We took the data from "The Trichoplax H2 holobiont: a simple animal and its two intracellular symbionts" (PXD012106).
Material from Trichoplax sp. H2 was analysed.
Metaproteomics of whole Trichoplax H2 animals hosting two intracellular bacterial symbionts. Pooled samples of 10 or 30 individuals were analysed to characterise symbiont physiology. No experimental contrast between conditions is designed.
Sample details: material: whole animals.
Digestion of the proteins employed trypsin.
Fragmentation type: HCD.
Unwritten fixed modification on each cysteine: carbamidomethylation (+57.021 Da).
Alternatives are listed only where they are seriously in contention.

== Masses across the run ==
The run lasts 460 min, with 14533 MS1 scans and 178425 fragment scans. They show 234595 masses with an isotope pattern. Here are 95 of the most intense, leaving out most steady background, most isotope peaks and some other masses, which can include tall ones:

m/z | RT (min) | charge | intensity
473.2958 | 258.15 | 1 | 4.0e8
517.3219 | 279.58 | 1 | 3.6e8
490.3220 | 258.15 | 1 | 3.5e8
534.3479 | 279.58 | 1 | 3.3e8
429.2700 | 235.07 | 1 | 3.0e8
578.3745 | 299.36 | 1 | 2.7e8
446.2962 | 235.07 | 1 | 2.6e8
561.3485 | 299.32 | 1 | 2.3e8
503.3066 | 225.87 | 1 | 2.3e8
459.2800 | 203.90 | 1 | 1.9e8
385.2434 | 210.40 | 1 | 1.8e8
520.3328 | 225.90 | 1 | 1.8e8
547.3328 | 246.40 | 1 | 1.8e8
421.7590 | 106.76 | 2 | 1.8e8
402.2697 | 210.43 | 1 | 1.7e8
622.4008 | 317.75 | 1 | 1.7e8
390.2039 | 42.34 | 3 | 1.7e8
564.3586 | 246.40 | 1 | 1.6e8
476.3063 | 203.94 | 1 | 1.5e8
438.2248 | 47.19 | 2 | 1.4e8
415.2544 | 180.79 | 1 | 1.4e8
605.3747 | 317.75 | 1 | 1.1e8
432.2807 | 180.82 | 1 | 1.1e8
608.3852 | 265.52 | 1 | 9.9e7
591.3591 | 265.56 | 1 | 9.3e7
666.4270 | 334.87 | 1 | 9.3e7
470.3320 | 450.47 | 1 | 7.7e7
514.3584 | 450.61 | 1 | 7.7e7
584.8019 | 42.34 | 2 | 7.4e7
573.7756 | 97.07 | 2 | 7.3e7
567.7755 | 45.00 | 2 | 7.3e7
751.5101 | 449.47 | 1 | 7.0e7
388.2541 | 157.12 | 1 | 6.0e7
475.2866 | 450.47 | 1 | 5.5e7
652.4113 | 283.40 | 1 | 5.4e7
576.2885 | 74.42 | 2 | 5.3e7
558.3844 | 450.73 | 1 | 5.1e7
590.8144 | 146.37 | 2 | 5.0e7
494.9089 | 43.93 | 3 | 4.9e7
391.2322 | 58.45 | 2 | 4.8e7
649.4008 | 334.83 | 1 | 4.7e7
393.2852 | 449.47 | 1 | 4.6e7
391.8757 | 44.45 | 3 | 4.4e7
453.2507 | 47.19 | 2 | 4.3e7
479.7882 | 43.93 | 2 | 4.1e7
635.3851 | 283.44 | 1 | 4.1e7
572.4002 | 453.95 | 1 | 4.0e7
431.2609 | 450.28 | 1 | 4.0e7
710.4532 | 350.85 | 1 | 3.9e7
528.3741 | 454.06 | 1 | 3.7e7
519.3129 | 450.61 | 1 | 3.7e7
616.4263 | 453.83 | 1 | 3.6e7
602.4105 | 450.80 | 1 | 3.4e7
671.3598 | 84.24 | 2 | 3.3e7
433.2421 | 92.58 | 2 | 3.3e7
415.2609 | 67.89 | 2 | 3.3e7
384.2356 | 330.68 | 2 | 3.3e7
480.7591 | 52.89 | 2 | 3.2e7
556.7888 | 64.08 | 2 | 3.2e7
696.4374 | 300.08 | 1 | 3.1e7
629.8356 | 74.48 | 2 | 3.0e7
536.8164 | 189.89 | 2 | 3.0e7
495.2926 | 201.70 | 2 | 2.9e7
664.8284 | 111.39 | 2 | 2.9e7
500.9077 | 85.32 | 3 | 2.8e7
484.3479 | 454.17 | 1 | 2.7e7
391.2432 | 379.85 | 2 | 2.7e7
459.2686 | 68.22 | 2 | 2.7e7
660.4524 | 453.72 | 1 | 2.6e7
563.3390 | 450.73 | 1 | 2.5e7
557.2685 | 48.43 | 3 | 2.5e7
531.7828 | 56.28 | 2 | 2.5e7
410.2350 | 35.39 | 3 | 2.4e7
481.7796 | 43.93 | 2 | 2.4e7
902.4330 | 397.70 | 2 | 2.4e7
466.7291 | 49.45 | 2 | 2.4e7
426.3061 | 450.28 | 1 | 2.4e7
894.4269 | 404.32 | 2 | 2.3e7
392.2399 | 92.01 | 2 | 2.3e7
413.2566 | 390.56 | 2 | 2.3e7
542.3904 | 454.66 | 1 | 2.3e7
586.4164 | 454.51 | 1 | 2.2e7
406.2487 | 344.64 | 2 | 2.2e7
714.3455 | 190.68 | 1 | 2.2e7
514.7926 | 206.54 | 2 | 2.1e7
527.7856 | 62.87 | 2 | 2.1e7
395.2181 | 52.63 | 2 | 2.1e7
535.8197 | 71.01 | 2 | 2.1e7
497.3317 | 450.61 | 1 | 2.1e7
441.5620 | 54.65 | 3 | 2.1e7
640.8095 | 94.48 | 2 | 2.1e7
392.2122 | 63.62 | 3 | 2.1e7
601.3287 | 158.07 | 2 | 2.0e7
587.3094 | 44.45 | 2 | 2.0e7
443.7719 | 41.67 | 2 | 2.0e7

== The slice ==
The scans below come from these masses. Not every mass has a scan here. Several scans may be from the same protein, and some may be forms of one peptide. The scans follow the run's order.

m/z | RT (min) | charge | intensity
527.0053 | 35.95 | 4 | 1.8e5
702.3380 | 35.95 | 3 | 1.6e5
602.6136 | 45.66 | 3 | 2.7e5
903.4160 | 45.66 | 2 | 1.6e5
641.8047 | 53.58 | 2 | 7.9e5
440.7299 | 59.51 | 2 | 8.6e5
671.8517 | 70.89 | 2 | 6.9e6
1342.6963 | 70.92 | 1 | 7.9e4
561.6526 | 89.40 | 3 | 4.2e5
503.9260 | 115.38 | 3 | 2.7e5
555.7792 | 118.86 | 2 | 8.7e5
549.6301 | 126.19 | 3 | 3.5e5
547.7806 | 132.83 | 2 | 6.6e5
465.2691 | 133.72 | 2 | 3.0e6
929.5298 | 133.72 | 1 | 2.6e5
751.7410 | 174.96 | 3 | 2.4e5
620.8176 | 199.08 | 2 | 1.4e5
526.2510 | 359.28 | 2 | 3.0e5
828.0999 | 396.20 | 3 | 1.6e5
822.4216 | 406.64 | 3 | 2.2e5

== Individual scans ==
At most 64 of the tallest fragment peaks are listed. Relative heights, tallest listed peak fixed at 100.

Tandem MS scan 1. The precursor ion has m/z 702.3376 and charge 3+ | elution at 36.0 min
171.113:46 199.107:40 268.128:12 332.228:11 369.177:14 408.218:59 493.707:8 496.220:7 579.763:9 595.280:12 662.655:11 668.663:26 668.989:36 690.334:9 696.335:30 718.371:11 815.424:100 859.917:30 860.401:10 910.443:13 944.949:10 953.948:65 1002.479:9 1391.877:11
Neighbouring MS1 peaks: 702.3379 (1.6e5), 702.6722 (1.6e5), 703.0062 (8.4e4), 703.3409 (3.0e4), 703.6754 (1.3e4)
Interpreted peaks:
y3 +GKK: 332.228
y7: 718.371
y8 +P: 815.424
y8²⁺: 408.218
y18²⁺: 859.917
y19²⁺ +T: 910.443
y20²⁺ +S: 953.948
y21²⁺ +P: 1002.479
b2 +TP: 199.107
b13²⁺: 595.280
y20-H2O²⁺: 944.949
b3-H2O: 268.128
b4-H2O: 369.177
a2: 171.113
precursor-H2O³⁺: 696.335
Sequences that fit: {"TPSTTGSEGGKDATPGAEEGKK": 0.90}
Source protein: Peroxisomal membrane protein PEX14 (TRIADDRAFT_57725, B3S087, Trichoplax adhaerens)

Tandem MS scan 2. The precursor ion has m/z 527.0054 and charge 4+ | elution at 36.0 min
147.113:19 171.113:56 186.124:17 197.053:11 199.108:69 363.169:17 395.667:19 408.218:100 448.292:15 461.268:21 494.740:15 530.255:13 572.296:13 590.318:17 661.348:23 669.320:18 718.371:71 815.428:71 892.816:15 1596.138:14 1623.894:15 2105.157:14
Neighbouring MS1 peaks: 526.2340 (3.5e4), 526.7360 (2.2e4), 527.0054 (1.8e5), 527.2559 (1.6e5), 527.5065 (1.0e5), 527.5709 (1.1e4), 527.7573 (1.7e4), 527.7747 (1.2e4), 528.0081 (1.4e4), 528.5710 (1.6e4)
The same neutral mass as scan 1, in a different charge state and at about the same time. Recurring here: that scan's b2, y7, y8 and y8²⁺.
Interpreted peaks:
y1 +K: 147.113
y4 +EGK: 461.268
y5 +E: 590.318
y6 +A: 661.348
y7 +G: 718.371
y8 +P: 815.428
y8²⁺: 408.218
b2 +TP: 199.108
y5-H2O: 572.296
a2: 171.113
internal GK: 186.124
Sequences that fit: {"TPSTTGSEGGKDATPGAEEGKK": 0.90}
Source protein: Peroxisomal membrane protein PEX14 (TRIADDRAFT_57725, B3S087, Trichoplax adhaerens)

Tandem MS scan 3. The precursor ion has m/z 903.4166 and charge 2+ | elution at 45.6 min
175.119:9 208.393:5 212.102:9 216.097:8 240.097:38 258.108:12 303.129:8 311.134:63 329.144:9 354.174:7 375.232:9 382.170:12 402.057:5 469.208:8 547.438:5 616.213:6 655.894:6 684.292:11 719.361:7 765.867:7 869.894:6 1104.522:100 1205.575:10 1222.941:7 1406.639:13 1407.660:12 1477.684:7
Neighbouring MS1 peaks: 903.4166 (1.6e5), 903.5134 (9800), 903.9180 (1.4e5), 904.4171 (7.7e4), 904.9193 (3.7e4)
Interpreted peaks:
y1 +R: 175.119
y3 +TV: 375.232
y6 +QSE: 719.361
y10: 1104.522
y11 +T: 1205.575
y13 +SN: 1406.639
y14 +A: 1477.684
b2 +EQ: 258.108
b3 +A: 329.144
y15-H2O²⁺: 765.867
b2-H2O: 240.097
b3-H2O: 311.134
b4-H2O: 382.170
b5-H2O: 469.208
b7-H2O: 684.292
internal NT: 216.097
internal SNT: 303.129
Sequences that fit: {"EQAASNTPSSNQSETVR": 0.99}
Source protein: Peroxisomal membrane protein PEX14 (TRIADDRAFT_57725, B3S087, Trichoplax adhaerens)

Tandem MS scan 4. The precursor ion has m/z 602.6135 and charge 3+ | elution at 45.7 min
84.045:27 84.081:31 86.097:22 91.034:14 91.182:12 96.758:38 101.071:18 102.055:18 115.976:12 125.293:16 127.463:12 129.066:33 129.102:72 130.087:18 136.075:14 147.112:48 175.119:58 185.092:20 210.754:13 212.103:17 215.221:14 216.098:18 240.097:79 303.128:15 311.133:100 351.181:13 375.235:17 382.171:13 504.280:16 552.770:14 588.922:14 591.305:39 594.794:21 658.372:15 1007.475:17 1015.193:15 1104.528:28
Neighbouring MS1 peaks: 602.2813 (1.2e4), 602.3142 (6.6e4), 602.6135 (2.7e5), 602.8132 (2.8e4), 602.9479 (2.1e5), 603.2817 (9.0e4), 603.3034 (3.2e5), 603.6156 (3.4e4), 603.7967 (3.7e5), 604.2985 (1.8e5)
Same neutral mass as scan 3, at another charge and at about the same time. Recurring here: that scan's y1, y3 and y10.
Interpreted peaks:
y1 +R: 175.119
y3 +TV: 375.235
y4 +E: 504.280
y5 +S: 591.305
y9: 1007.475
y10 +P: 1104.528
y10²⁺: 552.770
y6-H2O²⁺: 351.181
b2-H2O: 240.097
b3-H2O: 311.133
b4-H2O: 382.171
a1: 102.055
internal PS: 185.092
internal NT: 216.098
internal SNT: 303.128
immonium E-H2O: 84.045
immonium Q: 101.071
Sequences that fit: {"EQAASNTPSSNQSETVR": 0.90}
Source protein: Peroxisomal membrane protein PEX14 (TRIADDRAFT_57725, B3S087, Trichoplax adhaerens)

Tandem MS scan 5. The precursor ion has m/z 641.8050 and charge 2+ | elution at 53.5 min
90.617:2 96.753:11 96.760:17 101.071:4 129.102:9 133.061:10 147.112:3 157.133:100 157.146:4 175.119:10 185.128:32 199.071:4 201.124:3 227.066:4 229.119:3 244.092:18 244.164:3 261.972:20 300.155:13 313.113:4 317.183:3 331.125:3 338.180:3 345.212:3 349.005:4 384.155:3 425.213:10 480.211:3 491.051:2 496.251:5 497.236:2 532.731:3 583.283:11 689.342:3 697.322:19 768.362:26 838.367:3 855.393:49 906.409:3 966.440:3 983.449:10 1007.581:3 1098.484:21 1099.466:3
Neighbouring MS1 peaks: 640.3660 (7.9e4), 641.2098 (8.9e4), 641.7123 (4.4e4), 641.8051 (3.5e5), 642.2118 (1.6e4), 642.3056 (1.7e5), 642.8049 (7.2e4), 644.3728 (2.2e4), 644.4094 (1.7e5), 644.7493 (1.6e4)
Interpreted peaks:
y1 +R: 175.119
y2 +Y: 338.180
y3 +S: 425.213
y4 +A: 496.251
y5 +S: 583.283
y6 +N: 697.322
y7 +A: 768.362
y8 +S: 855.393
y9 +Q: 983.449
y10 +D: 1098.484
b2 +AI: 185.128
b3 +D: 300.155
y8-NH3: 838.367
b5-H2O: 497.236
a2: 157.133
internal ID-CO: 201.124
internal ID: 229.119
internal DQ: 244.092
internal DQS-H2O: 313.113
internal DQS: 331.125
immonium Q: 101.071
Sequences that fit: {"AIDQSANSASYR": 0.99}
Source protein: Sodium/potassium-transporting ATPase subunit beta-1-interacting protein (TRIADDRAFT_61191, B3SAA2, Trichoplax adhaerens)

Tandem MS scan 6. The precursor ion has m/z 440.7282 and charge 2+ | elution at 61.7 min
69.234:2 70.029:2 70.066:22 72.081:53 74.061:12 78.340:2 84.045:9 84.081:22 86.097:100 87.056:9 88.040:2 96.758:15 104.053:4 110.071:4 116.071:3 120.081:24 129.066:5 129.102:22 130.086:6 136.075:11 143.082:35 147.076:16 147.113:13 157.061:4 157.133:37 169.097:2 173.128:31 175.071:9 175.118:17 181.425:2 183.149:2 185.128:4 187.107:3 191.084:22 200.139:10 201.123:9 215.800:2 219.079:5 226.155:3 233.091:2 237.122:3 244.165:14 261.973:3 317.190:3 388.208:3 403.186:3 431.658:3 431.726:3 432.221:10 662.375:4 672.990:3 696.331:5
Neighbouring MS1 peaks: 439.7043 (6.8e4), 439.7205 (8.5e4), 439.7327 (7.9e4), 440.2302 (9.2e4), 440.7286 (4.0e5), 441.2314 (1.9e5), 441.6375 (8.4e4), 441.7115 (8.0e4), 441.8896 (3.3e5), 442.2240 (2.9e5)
Interpreted peaks: -
Sequences that fit: no confident match

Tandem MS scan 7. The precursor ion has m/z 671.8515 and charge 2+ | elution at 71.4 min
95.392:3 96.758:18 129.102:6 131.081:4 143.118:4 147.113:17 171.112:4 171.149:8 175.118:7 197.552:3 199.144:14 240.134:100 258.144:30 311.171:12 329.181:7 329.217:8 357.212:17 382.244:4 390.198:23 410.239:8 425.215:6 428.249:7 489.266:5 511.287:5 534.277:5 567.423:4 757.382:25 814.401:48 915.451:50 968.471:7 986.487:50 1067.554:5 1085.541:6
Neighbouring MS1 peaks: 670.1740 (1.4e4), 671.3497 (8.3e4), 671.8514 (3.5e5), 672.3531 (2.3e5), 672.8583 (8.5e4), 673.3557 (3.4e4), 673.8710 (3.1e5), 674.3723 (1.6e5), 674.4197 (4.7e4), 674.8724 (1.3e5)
Interpreted peaks:
y1 +K: 147.113
y3 +NE: 390.198
y4 +V: 489.266
y7 +PGN: 757.382
y8 +G: 814.401
y9 +T: 915.451
y10 +A: 986.487
b3 +GTV: 258.144
b4 +V: 357.212
b5 +A: 428.249
b12: 1067.554
y1-H2O: 129.102
y10-H2O: 968.471
y11-H2O²⁺: 534.277
b3-H2O: 240.134
b5-H2O: 410.239
b6-H2O: 511.287
a2: 131.081
a4: 329.217
internal VA-CO: 143.118
internal VA: 171.112
internal VV-CO: 171.149
internal VV: 199.144
internal VATG: 329.181
Sequences that fit: {"GTVVATGPGNVNEK": 0.99}
Source protein: 10 kDa heat shock protein, mitochondrial (TRIADDRAFT_37293, B3RR12, Trichoplax adhaerens)

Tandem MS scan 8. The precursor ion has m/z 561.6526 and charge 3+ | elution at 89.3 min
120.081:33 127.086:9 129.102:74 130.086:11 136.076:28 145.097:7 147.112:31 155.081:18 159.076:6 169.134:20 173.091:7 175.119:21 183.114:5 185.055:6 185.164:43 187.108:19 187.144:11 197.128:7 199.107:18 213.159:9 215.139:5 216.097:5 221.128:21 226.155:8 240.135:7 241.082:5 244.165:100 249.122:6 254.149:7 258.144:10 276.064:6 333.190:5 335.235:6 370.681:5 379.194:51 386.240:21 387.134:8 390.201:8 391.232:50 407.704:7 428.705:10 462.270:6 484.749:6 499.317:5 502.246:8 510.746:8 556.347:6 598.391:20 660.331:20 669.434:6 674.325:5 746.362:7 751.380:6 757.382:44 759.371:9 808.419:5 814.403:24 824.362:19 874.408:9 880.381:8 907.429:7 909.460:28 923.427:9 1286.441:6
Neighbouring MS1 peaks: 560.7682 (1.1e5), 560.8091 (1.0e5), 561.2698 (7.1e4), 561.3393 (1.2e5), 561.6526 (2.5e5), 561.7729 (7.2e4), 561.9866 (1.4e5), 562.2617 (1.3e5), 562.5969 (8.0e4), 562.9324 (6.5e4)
Relative to scan 7, the neutral mass is about 340.25 Da heavier. Recurring here: that scan's y1, y3, y7 and y8. Moved by the same mass: scan 7's b3 to 598.391 (b6 here).
Interpreted peaks:
y1 +K: 147.112
y3 +NE: 390.201
y6 +GNV: 660.331
y7 +P: 757.382
y7²⁺: 379.194
y8 +G: 814.403
y8²⁺: 407.704
b2 +VL: 213.159
b6: 598.391
y1-H2O: 129.102
y1-NH3: 130.086
y2-H2O: 258.144
y7-NH3²⁺: 370.681
a2: 185.164
internal KGTV: 386.240
Sequences that fit: {"VLKGTVVATGPGNVNEK": 0.99}
Source protein: 10 kDa heat shock protein, mitochondrial (TRIADDRAFT_37293, B3RR12, Trichoplax adhaerens)

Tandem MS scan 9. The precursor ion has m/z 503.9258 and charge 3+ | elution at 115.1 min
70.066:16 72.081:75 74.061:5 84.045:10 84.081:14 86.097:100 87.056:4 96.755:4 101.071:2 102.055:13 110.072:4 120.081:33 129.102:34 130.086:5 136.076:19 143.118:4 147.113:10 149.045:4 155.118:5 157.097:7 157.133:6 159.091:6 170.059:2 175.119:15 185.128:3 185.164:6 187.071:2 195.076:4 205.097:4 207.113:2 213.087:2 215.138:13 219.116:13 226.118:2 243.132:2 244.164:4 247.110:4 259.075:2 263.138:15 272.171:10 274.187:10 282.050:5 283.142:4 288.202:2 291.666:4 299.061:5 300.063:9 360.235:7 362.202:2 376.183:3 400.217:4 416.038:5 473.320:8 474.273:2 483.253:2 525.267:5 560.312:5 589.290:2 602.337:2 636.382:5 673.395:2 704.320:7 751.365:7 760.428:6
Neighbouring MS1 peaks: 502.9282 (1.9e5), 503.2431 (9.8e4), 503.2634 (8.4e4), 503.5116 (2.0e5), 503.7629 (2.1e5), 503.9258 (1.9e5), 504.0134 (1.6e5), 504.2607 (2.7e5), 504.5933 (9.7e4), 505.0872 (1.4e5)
Interpreted peaks:
y1 +K: 147.113
y1²⁺: 74.061
y4 +GGT: 362.202
y5 +Y: 525.267
y5²⁺: 263.138
y7 +PE: 751.365
y7²⁺: 376.183
b2 +VG: 157.097
b4 +DK: 400.217
y1-NH3: 130.086
a2: 129.102
internal VM(ox)-CO: 219.116
internal VM(ox): 247.110
immonium P: 70.066
immonium V: 72.081
immonium E-H2O: 84.045
immonium K-NH3: 84.081
immonium L/I: 86.097
immonium E: 102.055
immonium Y: 136.076
Sequences that fit: {"VGDKVM(ox)LPEYGGTK": 0.90}
Source protein: 10 kDa heat shock protein, mitochondrial (TRIADDRAFT_37293, B3RR12, Trichoplax adhaerens)

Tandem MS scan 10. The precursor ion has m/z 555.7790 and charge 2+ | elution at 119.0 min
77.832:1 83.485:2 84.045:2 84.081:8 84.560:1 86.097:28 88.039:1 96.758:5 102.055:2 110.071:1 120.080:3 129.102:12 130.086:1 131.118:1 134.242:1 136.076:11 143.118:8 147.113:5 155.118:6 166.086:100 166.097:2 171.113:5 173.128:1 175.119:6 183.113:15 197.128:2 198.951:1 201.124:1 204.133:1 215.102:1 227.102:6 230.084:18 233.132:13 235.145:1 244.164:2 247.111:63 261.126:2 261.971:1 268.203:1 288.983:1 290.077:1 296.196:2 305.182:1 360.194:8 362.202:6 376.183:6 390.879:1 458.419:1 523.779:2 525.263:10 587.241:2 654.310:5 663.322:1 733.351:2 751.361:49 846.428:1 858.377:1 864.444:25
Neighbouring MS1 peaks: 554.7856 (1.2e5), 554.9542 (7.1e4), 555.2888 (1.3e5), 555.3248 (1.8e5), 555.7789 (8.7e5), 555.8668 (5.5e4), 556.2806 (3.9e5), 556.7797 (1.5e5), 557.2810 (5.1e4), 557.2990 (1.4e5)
Relative to scan 9, this peptide measures about 399.21 Da lighter. Shared peaks include that scan's y1, y4, y5, y7 and y7²⁺.
Interpreted peaks:
y1 +K: 147.113
y3 +GT: 305.182
y4 +G: 362.202
y5 +Y: 525.263
y6 +E: 654.310
y7 +P: 751.361
y7²⁺: 376.183
y8 +L: 864.444
b2 +VM(ox): 247.111
b3 +L: 360.194
y1-H2O: 129.102
y1-NH3: 130.086
y7-H2O: 733.351
y8-H2O: 846.428
b2-CH4SO: 183.113
b3-CH4SO: 296.196
precursor-CH4SO²⁺: 523.779
internal PE: 227.102
internal M(ox)L-CO: 233.132
internal M(ox)L: 261.126
immonium E-H2O: 84.045
immonium K-NH3: 84.081
immonium L/I: 86.097
immonium E: 102.055
immonium Y: 136.076
Sequences that fit: {"VM(ox)LPEYGGTK": 0.99}
Source protein: 10 kDa heat shock protein, mitochondrial (TRIADDRAFT_37293, B3RR12, Trichoplax adhaerens)

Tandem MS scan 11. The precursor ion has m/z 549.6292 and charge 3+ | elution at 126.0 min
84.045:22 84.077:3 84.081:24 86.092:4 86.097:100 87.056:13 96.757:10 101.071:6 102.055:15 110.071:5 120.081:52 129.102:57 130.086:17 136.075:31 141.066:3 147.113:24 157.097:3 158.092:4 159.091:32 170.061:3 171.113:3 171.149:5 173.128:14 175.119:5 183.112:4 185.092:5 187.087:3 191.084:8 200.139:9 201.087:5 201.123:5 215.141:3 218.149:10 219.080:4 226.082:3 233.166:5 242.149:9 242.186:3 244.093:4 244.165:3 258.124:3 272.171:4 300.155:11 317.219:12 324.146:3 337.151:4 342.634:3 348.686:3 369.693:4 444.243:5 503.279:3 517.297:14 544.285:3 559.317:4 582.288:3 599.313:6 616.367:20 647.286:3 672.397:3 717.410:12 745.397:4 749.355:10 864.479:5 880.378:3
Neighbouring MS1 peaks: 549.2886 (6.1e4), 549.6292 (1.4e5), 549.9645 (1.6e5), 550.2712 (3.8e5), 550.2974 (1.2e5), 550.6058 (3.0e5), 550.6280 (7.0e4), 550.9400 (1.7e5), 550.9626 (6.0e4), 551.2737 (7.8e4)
Interpreted peaks:
y1 +K: 147.113
y2 +A: 218.149
y3 +V: 317.219
y5 +AE: 517.297
y6 +V: 616.367
y7 +T: 717.410
y8 +F: 864.479
b2 +IK: 242.186
b5 +NEN: 599.313
b5²⁺: 300.155
b6²⁺ +P: 348.686
y1-H2O: 129.102
y1-NH3: 130.086
y2-H2O: 200.139
y2-NH3: 201.123
b5-NH3: 582.288
internal PS-CO: 157.097
internal VA: 171.113
internal PS: 185.092
internal AE: 201.087
internal NE-H2O: 226.082
internal NE: 244.093
immonium E-H2O: 84.045
immonium K-NH3: 84.081
immonium L/I: 86.097
immonium N: 87.056
immonium E: 102.055
immonium F: 120.081
Sequences that fit: {"IKNENPSFTVAEVAK": 0.99}
Source protein: FACT complex subunit SSRP1 (TRIADDRAFT_64155, B3S4B9, Trichoplax adhaerens)

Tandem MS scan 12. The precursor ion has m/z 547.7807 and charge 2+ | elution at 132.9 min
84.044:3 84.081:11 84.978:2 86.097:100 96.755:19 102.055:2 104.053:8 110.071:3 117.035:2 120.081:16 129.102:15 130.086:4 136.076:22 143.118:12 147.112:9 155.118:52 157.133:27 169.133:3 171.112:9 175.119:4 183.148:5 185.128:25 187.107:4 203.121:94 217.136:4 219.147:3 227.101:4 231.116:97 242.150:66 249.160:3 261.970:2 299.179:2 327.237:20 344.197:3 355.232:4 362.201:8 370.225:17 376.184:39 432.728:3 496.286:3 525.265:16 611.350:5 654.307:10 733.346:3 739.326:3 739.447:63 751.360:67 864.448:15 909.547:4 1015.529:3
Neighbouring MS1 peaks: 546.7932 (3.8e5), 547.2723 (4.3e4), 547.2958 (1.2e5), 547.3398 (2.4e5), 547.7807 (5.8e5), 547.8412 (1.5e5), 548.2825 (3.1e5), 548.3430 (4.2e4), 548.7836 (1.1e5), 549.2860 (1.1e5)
Compared with scan 10, the neutral mass is about 16.00 Da lighter. Recurring here: scan 10's y1, y4, y5, y6, y7, y7²⁺ and y8. Shifted by that mass: scan 10's b2 to 231.116, b3 to 344.197.
Interpreted peaks:
y1 +K: 147.112
y4 +GGT: 362.201
y5 +Y: 525.265
y6 +E: 654.307
y7 +P: 751.360
y7²⁺: 376.184
y8 +L: 864.448
y8²⁺: 432.728
b2 +VM: 231.116
b3 +L: 344.197
y1-H2O: 129.102
y1-NH3: 130.086
a2: 203.121
internal PE: 227.101
immonium E-H2O: 84.044
immonium K-NH3: 84.081
immonium L/I: 86.097
immonium E: 102.055
immonium M: 104.053
immonium Y: 136.076
Sequences that fit: {"VMLPEYGGTK": 0.99}
Source protein: 10 kDa heat shock protein, mitochondrial (TRIADDRAFT_37293, B3RR12, Trichoplax adhaerens)
Likely also present: ALGLPIERPK, charge 2, m/z 547.34; its peaks: b2 185.128, b3 242.150, b4 355.232, y6 739.447, y8 909.547

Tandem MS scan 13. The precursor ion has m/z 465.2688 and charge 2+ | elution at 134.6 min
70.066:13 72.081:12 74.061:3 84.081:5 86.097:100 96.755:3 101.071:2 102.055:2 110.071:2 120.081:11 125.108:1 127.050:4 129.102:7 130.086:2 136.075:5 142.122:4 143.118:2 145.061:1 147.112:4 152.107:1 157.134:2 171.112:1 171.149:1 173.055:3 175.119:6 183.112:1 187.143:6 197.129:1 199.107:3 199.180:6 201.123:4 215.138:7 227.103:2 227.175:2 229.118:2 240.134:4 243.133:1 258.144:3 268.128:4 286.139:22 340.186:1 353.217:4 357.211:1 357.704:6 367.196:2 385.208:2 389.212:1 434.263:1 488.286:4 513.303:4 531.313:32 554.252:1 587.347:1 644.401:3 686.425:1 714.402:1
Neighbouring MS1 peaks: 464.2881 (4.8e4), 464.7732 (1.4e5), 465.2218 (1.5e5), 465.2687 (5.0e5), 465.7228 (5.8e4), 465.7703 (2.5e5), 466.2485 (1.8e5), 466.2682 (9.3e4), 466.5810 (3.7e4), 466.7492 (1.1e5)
Interpreted peaks:
y1 +K: 147.112
y4 +TSV: 434.263
y5 +P: 531.313
y6 +I: 644.401
b2 +GD: 173.055
b3 +L: 286.139
y1-H2O: 129.102
y1-NH3: 130.086
y5-H2O: 513.303
b3-H2O: 268.128
a2: 145.061
a3: 258.144
internal PT-CO: 171.112
internal PT: 199.107
internal LI-CO: 199.180
internal DL-CO: 201.123
internal LI: 227.175
internal DL: 229.118
internal PTSV: 385.208
immonium P: 70.066
immonium V: 72.081
immonium T: 74.061
immonium K-NH3: 84.081
immonium L/I: 86.097
Sequences that fit: {"GDLIPTSVK": 0.99}
Source protein: 10 kDa heat shock protein, mitochondrial (TRIADDRAFT_37293, B3RR12, Trichoplax adhaerens)

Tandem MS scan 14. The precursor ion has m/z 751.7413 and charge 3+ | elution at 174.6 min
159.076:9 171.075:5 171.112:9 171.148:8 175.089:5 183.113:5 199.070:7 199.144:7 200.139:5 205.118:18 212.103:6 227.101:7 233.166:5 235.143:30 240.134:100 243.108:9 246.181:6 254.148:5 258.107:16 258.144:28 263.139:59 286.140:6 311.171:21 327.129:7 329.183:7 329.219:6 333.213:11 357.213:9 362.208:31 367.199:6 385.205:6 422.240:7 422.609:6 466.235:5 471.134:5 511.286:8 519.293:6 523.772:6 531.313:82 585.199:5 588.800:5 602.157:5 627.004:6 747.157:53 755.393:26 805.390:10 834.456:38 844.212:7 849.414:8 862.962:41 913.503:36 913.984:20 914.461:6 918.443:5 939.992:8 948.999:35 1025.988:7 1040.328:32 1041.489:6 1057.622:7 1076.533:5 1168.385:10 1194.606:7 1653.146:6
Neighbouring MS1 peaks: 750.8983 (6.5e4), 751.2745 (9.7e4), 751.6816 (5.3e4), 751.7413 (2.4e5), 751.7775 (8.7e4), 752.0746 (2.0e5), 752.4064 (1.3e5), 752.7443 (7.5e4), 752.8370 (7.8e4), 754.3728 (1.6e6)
Compared with scan 7, the neutral mass is about 910.51 Da heavier. The peaks in common include that scan's b3 and b4. Moved by the same mass: that scan's y1 to 1057.622 (y10 here).
Interpreted peaks:
y2 +VK: 246.181
y3 +S: 333.213
y5 +PT: 531.313
y10: 1057.622
y16²⁺: 834.456
y17²⁺ +G: 862.962
y19²⁺ +AT: 948.999
b2 +GT: 159.076
b3 +V: 258.144
b4 +V: 357.213
y19-H2O²⁺: 939.992
b3-H2O: 240.134
b6-H2O: 511.286
a4: 329.219
internal VA: 171.112
internal VV-CO: 171.148
internal VV: 199.144
internal GPG: 212.103
internal GDL: 286.140
internal VATG: 329.183
internal PTSV: 385.205
Sequences that fit: {"GTVVATGPGNVNEKGDLIPTSVK": 0.90}
Source protein: 10 kDa heat shock protein, mitochondrial (TRIADDRAFT_37293, B3RR12, Trichoplax adhaerens)

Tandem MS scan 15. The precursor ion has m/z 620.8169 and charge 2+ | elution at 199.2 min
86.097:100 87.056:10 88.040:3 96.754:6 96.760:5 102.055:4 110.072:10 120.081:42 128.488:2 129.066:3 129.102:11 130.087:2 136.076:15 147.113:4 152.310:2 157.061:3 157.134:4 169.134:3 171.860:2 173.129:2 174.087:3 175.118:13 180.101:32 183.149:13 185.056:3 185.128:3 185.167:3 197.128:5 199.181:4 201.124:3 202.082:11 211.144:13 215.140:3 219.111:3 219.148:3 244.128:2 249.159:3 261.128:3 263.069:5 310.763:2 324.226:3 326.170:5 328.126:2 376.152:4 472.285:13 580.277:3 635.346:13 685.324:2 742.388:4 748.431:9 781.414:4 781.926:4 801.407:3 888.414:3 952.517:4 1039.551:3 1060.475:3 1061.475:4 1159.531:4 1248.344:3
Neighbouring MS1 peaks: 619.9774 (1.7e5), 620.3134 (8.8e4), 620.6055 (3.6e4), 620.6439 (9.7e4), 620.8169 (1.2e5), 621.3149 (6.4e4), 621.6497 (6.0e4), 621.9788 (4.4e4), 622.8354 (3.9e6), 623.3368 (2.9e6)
Interpreted peaks:
y1 +R: 175.118
y4 +PLS: 472.285
y5 +Y: 635.346
y6 +L: 748.431
y8 +GF: 952.517
y9 +S: 1039.551
b2 +NS: 202.082
b2-NH3: 185.056
b4-H2O: 328.126
a1: 87.056
a2: 174.087
internal LS-CO: 173.129
internal PL-CO: 183.149
internal LS: 201.124
internal PL: 211.144
immonium L/I: 86.097
immonium F: 120.081
immonium Y: 136.076
Sequences that fit: {"NSSGFLYPLSR": 0.98}
Source protein: FACT complex subunit SSRP1 (TRIADDRAFT_64155, B3S4B9, Trichoplax adhaerens)

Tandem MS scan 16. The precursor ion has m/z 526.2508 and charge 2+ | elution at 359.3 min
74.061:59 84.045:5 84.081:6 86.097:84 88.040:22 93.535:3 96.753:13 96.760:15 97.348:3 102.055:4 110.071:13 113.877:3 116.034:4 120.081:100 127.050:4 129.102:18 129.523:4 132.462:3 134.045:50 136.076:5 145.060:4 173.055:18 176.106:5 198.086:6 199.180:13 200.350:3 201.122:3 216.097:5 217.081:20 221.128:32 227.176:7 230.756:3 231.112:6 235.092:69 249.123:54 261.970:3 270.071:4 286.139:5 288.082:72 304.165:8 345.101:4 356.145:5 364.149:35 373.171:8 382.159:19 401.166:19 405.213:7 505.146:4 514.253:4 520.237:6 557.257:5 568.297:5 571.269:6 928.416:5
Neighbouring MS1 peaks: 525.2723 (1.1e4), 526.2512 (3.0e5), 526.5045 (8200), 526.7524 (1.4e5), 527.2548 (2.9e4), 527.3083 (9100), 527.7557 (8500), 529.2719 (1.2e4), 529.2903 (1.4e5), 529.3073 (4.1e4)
Interpreted peaks:
y1 +D: 134.045
y2 +T: 235.092
y3 +F: 382.159
b2 +DG: 173.055
b3 +D: 288.082
b4 +L: 401.166
b5 +L: 514.253
b6 +G: 571.269
y1-H2O: 116.034
y2-H2O: 217.081
y3-H2O: 364.149
y5-H2O: 520.237
b3-H2O: 270.071
a1: 88.040
a2: 145.060
a4: 373.171
internal LL-CO: 199.180
internal FT-CO: 221.128
internal LL: 227.176
internal FT-H2O: 231.112
internal FT: 249.123
internal GDL: 286.139
internal GVF: 304.165
internal GVFT: 405.213
immonium T: 74.061
immonium L/I: 86.097
immonium F: 120.081
Sequences that fit: {"DGDLLGVFTD": 0.99}
Source protein: 10 kDa heat shock protein, mitochondrial (TRIADDRAFT_37293, B3RR12, Trichoplax adhaerens)

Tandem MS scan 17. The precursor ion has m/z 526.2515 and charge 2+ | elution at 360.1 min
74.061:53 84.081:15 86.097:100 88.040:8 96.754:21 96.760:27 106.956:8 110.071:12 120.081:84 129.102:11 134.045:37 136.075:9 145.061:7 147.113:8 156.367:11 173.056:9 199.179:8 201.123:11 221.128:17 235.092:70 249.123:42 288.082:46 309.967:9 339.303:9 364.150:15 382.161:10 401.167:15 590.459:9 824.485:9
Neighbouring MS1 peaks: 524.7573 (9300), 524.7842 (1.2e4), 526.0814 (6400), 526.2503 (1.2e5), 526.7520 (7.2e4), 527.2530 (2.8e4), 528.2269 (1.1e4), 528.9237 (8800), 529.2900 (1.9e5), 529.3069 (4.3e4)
Same precursor as scan 16. Shared peaks include scan 16's b2, b3, b4, y1, y2 and y3.
Interpreted peaks:
y1 +D: 134.045
y2 +T: 235.092
y3 +F: 382.161
b2 +DG: 173.056
b3 +D: 288.082
b4 +L: 401.167
y3-H2O: 364.150
a1: 88.040
a2: 145.061
internal FT-CO: 221.128
internal FT: 249.123
immonium T: 74.061
immonium L/I: 86.097
immonium F: 120.081
Sequences that fit: {"DGDLLGVFTD": 0.99}
Source protein: 10 kDa heat shock protein, mitochondrial (TRIADDRAFT_37293, B3RR12, Trichoplax adhaerens)

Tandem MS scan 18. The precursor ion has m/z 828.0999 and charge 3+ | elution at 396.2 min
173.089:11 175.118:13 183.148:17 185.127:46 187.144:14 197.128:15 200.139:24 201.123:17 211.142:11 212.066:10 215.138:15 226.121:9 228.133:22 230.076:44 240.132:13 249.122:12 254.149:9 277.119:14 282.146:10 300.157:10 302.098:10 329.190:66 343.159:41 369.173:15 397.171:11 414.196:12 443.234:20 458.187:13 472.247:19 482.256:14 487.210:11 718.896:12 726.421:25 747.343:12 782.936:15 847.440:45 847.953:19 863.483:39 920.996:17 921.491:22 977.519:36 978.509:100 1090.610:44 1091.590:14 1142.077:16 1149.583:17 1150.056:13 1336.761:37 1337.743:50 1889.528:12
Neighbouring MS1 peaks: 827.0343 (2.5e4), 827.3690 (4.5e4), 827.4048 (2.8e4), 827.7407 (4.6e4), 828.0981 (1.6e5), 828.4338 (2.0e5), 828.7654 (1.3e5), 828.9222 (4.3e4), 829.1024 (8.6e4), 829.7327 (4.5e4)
Interpreted peaks:
y1 +R: 175.118
y3 +PG: 329.190
y4 +N: 443.234
y7 +GIL: 726.421
y8 +H: 863.483
y9 +N: 977.519
y10 +L: 1090.610
y12 +FV: 1336.761
y14²⁺ +EV: 782.936
y15²⁺ +E: 847.440
y16²⁺ +F: 920.996
y17²⁺ +D: 978.509
y20²⁺ +DNL: 1149.583
b2 +AI: 185.127
b3 +D: 300.157
b4 +N: 414.196
b3-H2O: 282.146
b4-NH3: 397.171
internal NL-CO: 200.139
internal NL: 228.133
internal DN: 230.076
internal FE-CO: 249.122
internal FE: 277.119
internal IDN: 343.159
internal DNLD: 458.187
y16²⁺ M+1: 921.491
Sequences that fit: {"AIDNLDFEEVFVLNHGILNPGR": 0.99}
Source protein: FACT complex subunit SSRP1 (TRIADDRAFT_64155, B3S4B9, Trichoplax adhaerens)

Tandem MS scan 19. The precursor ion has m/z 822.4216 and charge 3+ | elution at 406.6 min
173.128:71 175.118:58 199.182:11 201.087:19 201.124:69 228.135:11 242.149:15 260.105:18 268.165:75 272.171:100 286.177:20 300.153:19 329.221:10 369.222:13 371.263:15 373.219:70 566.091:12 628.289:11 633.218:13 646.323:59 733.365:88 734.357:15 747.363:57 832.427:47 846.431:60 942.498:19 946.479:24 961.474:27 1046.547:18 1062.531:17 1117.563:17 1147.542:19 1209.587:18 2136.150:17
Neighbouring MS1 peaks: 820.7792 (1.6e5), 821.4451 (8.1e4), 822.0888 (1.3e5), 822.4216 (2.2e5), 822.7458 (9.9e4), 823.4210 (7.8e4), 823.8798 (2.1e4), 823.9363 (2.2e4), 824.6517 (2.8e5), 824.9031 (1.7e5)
Interpreted peaks:
y1 +R: 175.118
y2 +P: 272.171
y3 +T: 373.219
y5 +CL: 646.323
y6 +S: 733.365
y7 +V: 832.427
y8 +E: 961.474
y9 +T: 1062.531
y10 +F: 1209.587
b3 +ATI: 286.177
b10: 942.498
b3-H2O: 268.165
internal AE: 201.087
internal IQ: 242.149
internal DAI: 300.153
Sequences that fit: {"ATIIQATGDAIAEFTEVSCLTPR picked at isotope +1": 0.99}
Source protein: FACT complex subunit SSRP1 (TRIADDRAFT_64155, B3S4B9, Trichoplax adhaerens)

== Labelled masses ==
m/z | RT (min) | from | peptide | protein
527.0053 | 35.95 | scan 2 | TPSTTGSEGGKDATPGAEEGKK | Peroxisomal membrane protein PEX14 (B3S087)
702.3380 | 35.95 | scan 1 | TPSTTGSEGGKDATPGAEEGKK | Peroxisomal membrane protein PEX14 (B3S087)
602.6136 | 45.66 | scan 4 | EQAASNTPSSNQSETVR | Peroxisomal membrane protein PEX14 (B3S087)
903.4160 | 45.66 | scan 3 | EQAASNTPSSNQSETVR | Peroxisomal membrane protein PEX14 (B3S087)
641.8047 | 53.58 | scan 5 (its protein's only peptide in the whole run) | AIDQSANSASYR | Sodium/potassium-transporting ATPase subunit beta-1-interacting protein (B3SAA2) (rests on one peptide)
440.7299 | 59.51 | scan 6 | no label | -
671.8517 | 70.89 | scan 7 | GTVVATGPGNVNEK | 10 kDa heat shock protein, mitochondrial (B3RR12)
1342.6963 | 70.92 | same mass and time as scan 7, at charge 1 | GTVVATGPGNVNEK | 10 kDa heat shock protein, mitochondrial (B3RR12)
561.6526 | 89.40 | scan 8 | VLKGTVVATGPGNVNEK | 10 kDa heat shock protein, mitochondrial (B3RR12)
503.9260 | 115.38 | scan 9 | VGDKVM(ox)LPEYGGTK | 10 kDa heat shock protein, mitochondrial (B3RR12)
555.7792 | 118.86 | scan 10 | VM(ox)LPEYGGTK | 10 kDa heat shock protein, mitochondrial (B3RR12)
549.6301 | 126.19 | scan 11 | IKNENPSFTVAEVAK | FACT complex subunit SSRP1 (B3S4B9)
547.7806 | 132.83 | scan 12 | VMLPEYGGTK | 10 kDa heat shock protein, mitochondrial (B3RR12)
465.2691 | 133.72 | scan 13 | GDLIPTSVK | 10 kDa heat shock protein, mitochondrial (B3RR12)
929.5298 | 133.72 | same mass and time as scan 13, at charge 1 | GDLIPTSVK | 10 kDa heat shock protein, mitochondrial (B3RR12)
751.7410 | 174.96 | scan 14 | GTVVATGPGNVNEKGDLIPTSVK | 10 kDa heat shock protein, mitochondrial (B3RR12)
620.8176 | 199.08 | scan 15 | NSSGFLYPLSR | FACT complex subunit SSRP1 (B3S4B9)
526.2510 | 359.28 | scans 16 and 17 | DGDLLGVFTD | 10 kDa heat shock protein, mitochondrial (B3RR12)
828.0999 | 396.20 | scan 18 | AIDNLDFEEVFVLNHGILNPGR | FACT complex subunit SSRP1 (B3S4B9)
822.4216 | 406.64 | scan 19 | ATIIQATGDAIAEFTEVSCLTPR picked at isotope +1 | FACT complex subunit SSRP1 (B3S4B9)

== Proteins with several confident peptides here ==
- Scans 1, 2, 3 and 4: 2 peptides of Peroxisomal membrane protein PEX14 (TRIADDRAFT_57725, B3S087, Trichoplax adhaerens). These scans cover residues 8-46 of its 347 residues.
- Scans 7, 8, 9, 10, 12, 13, 14, 16 and 17: 7 peptides of 10 kDa heat shock protein, mitochondrial (TRIADDRAFT_37293, B3RR12, Trichoplax adhaerens). These scans cover residues 39-78 and 91-100 of its 100 residues.
- Scans 11, 15, 18 and 19: 4 peptides of FACT complex subunit SSRP1 (TRIADDRAFT_64155, B3S4B9, Trichoplax adhaerens). These scans cover residues 2-23, 190-212, 348-358 and 573-587 of its 694 residues.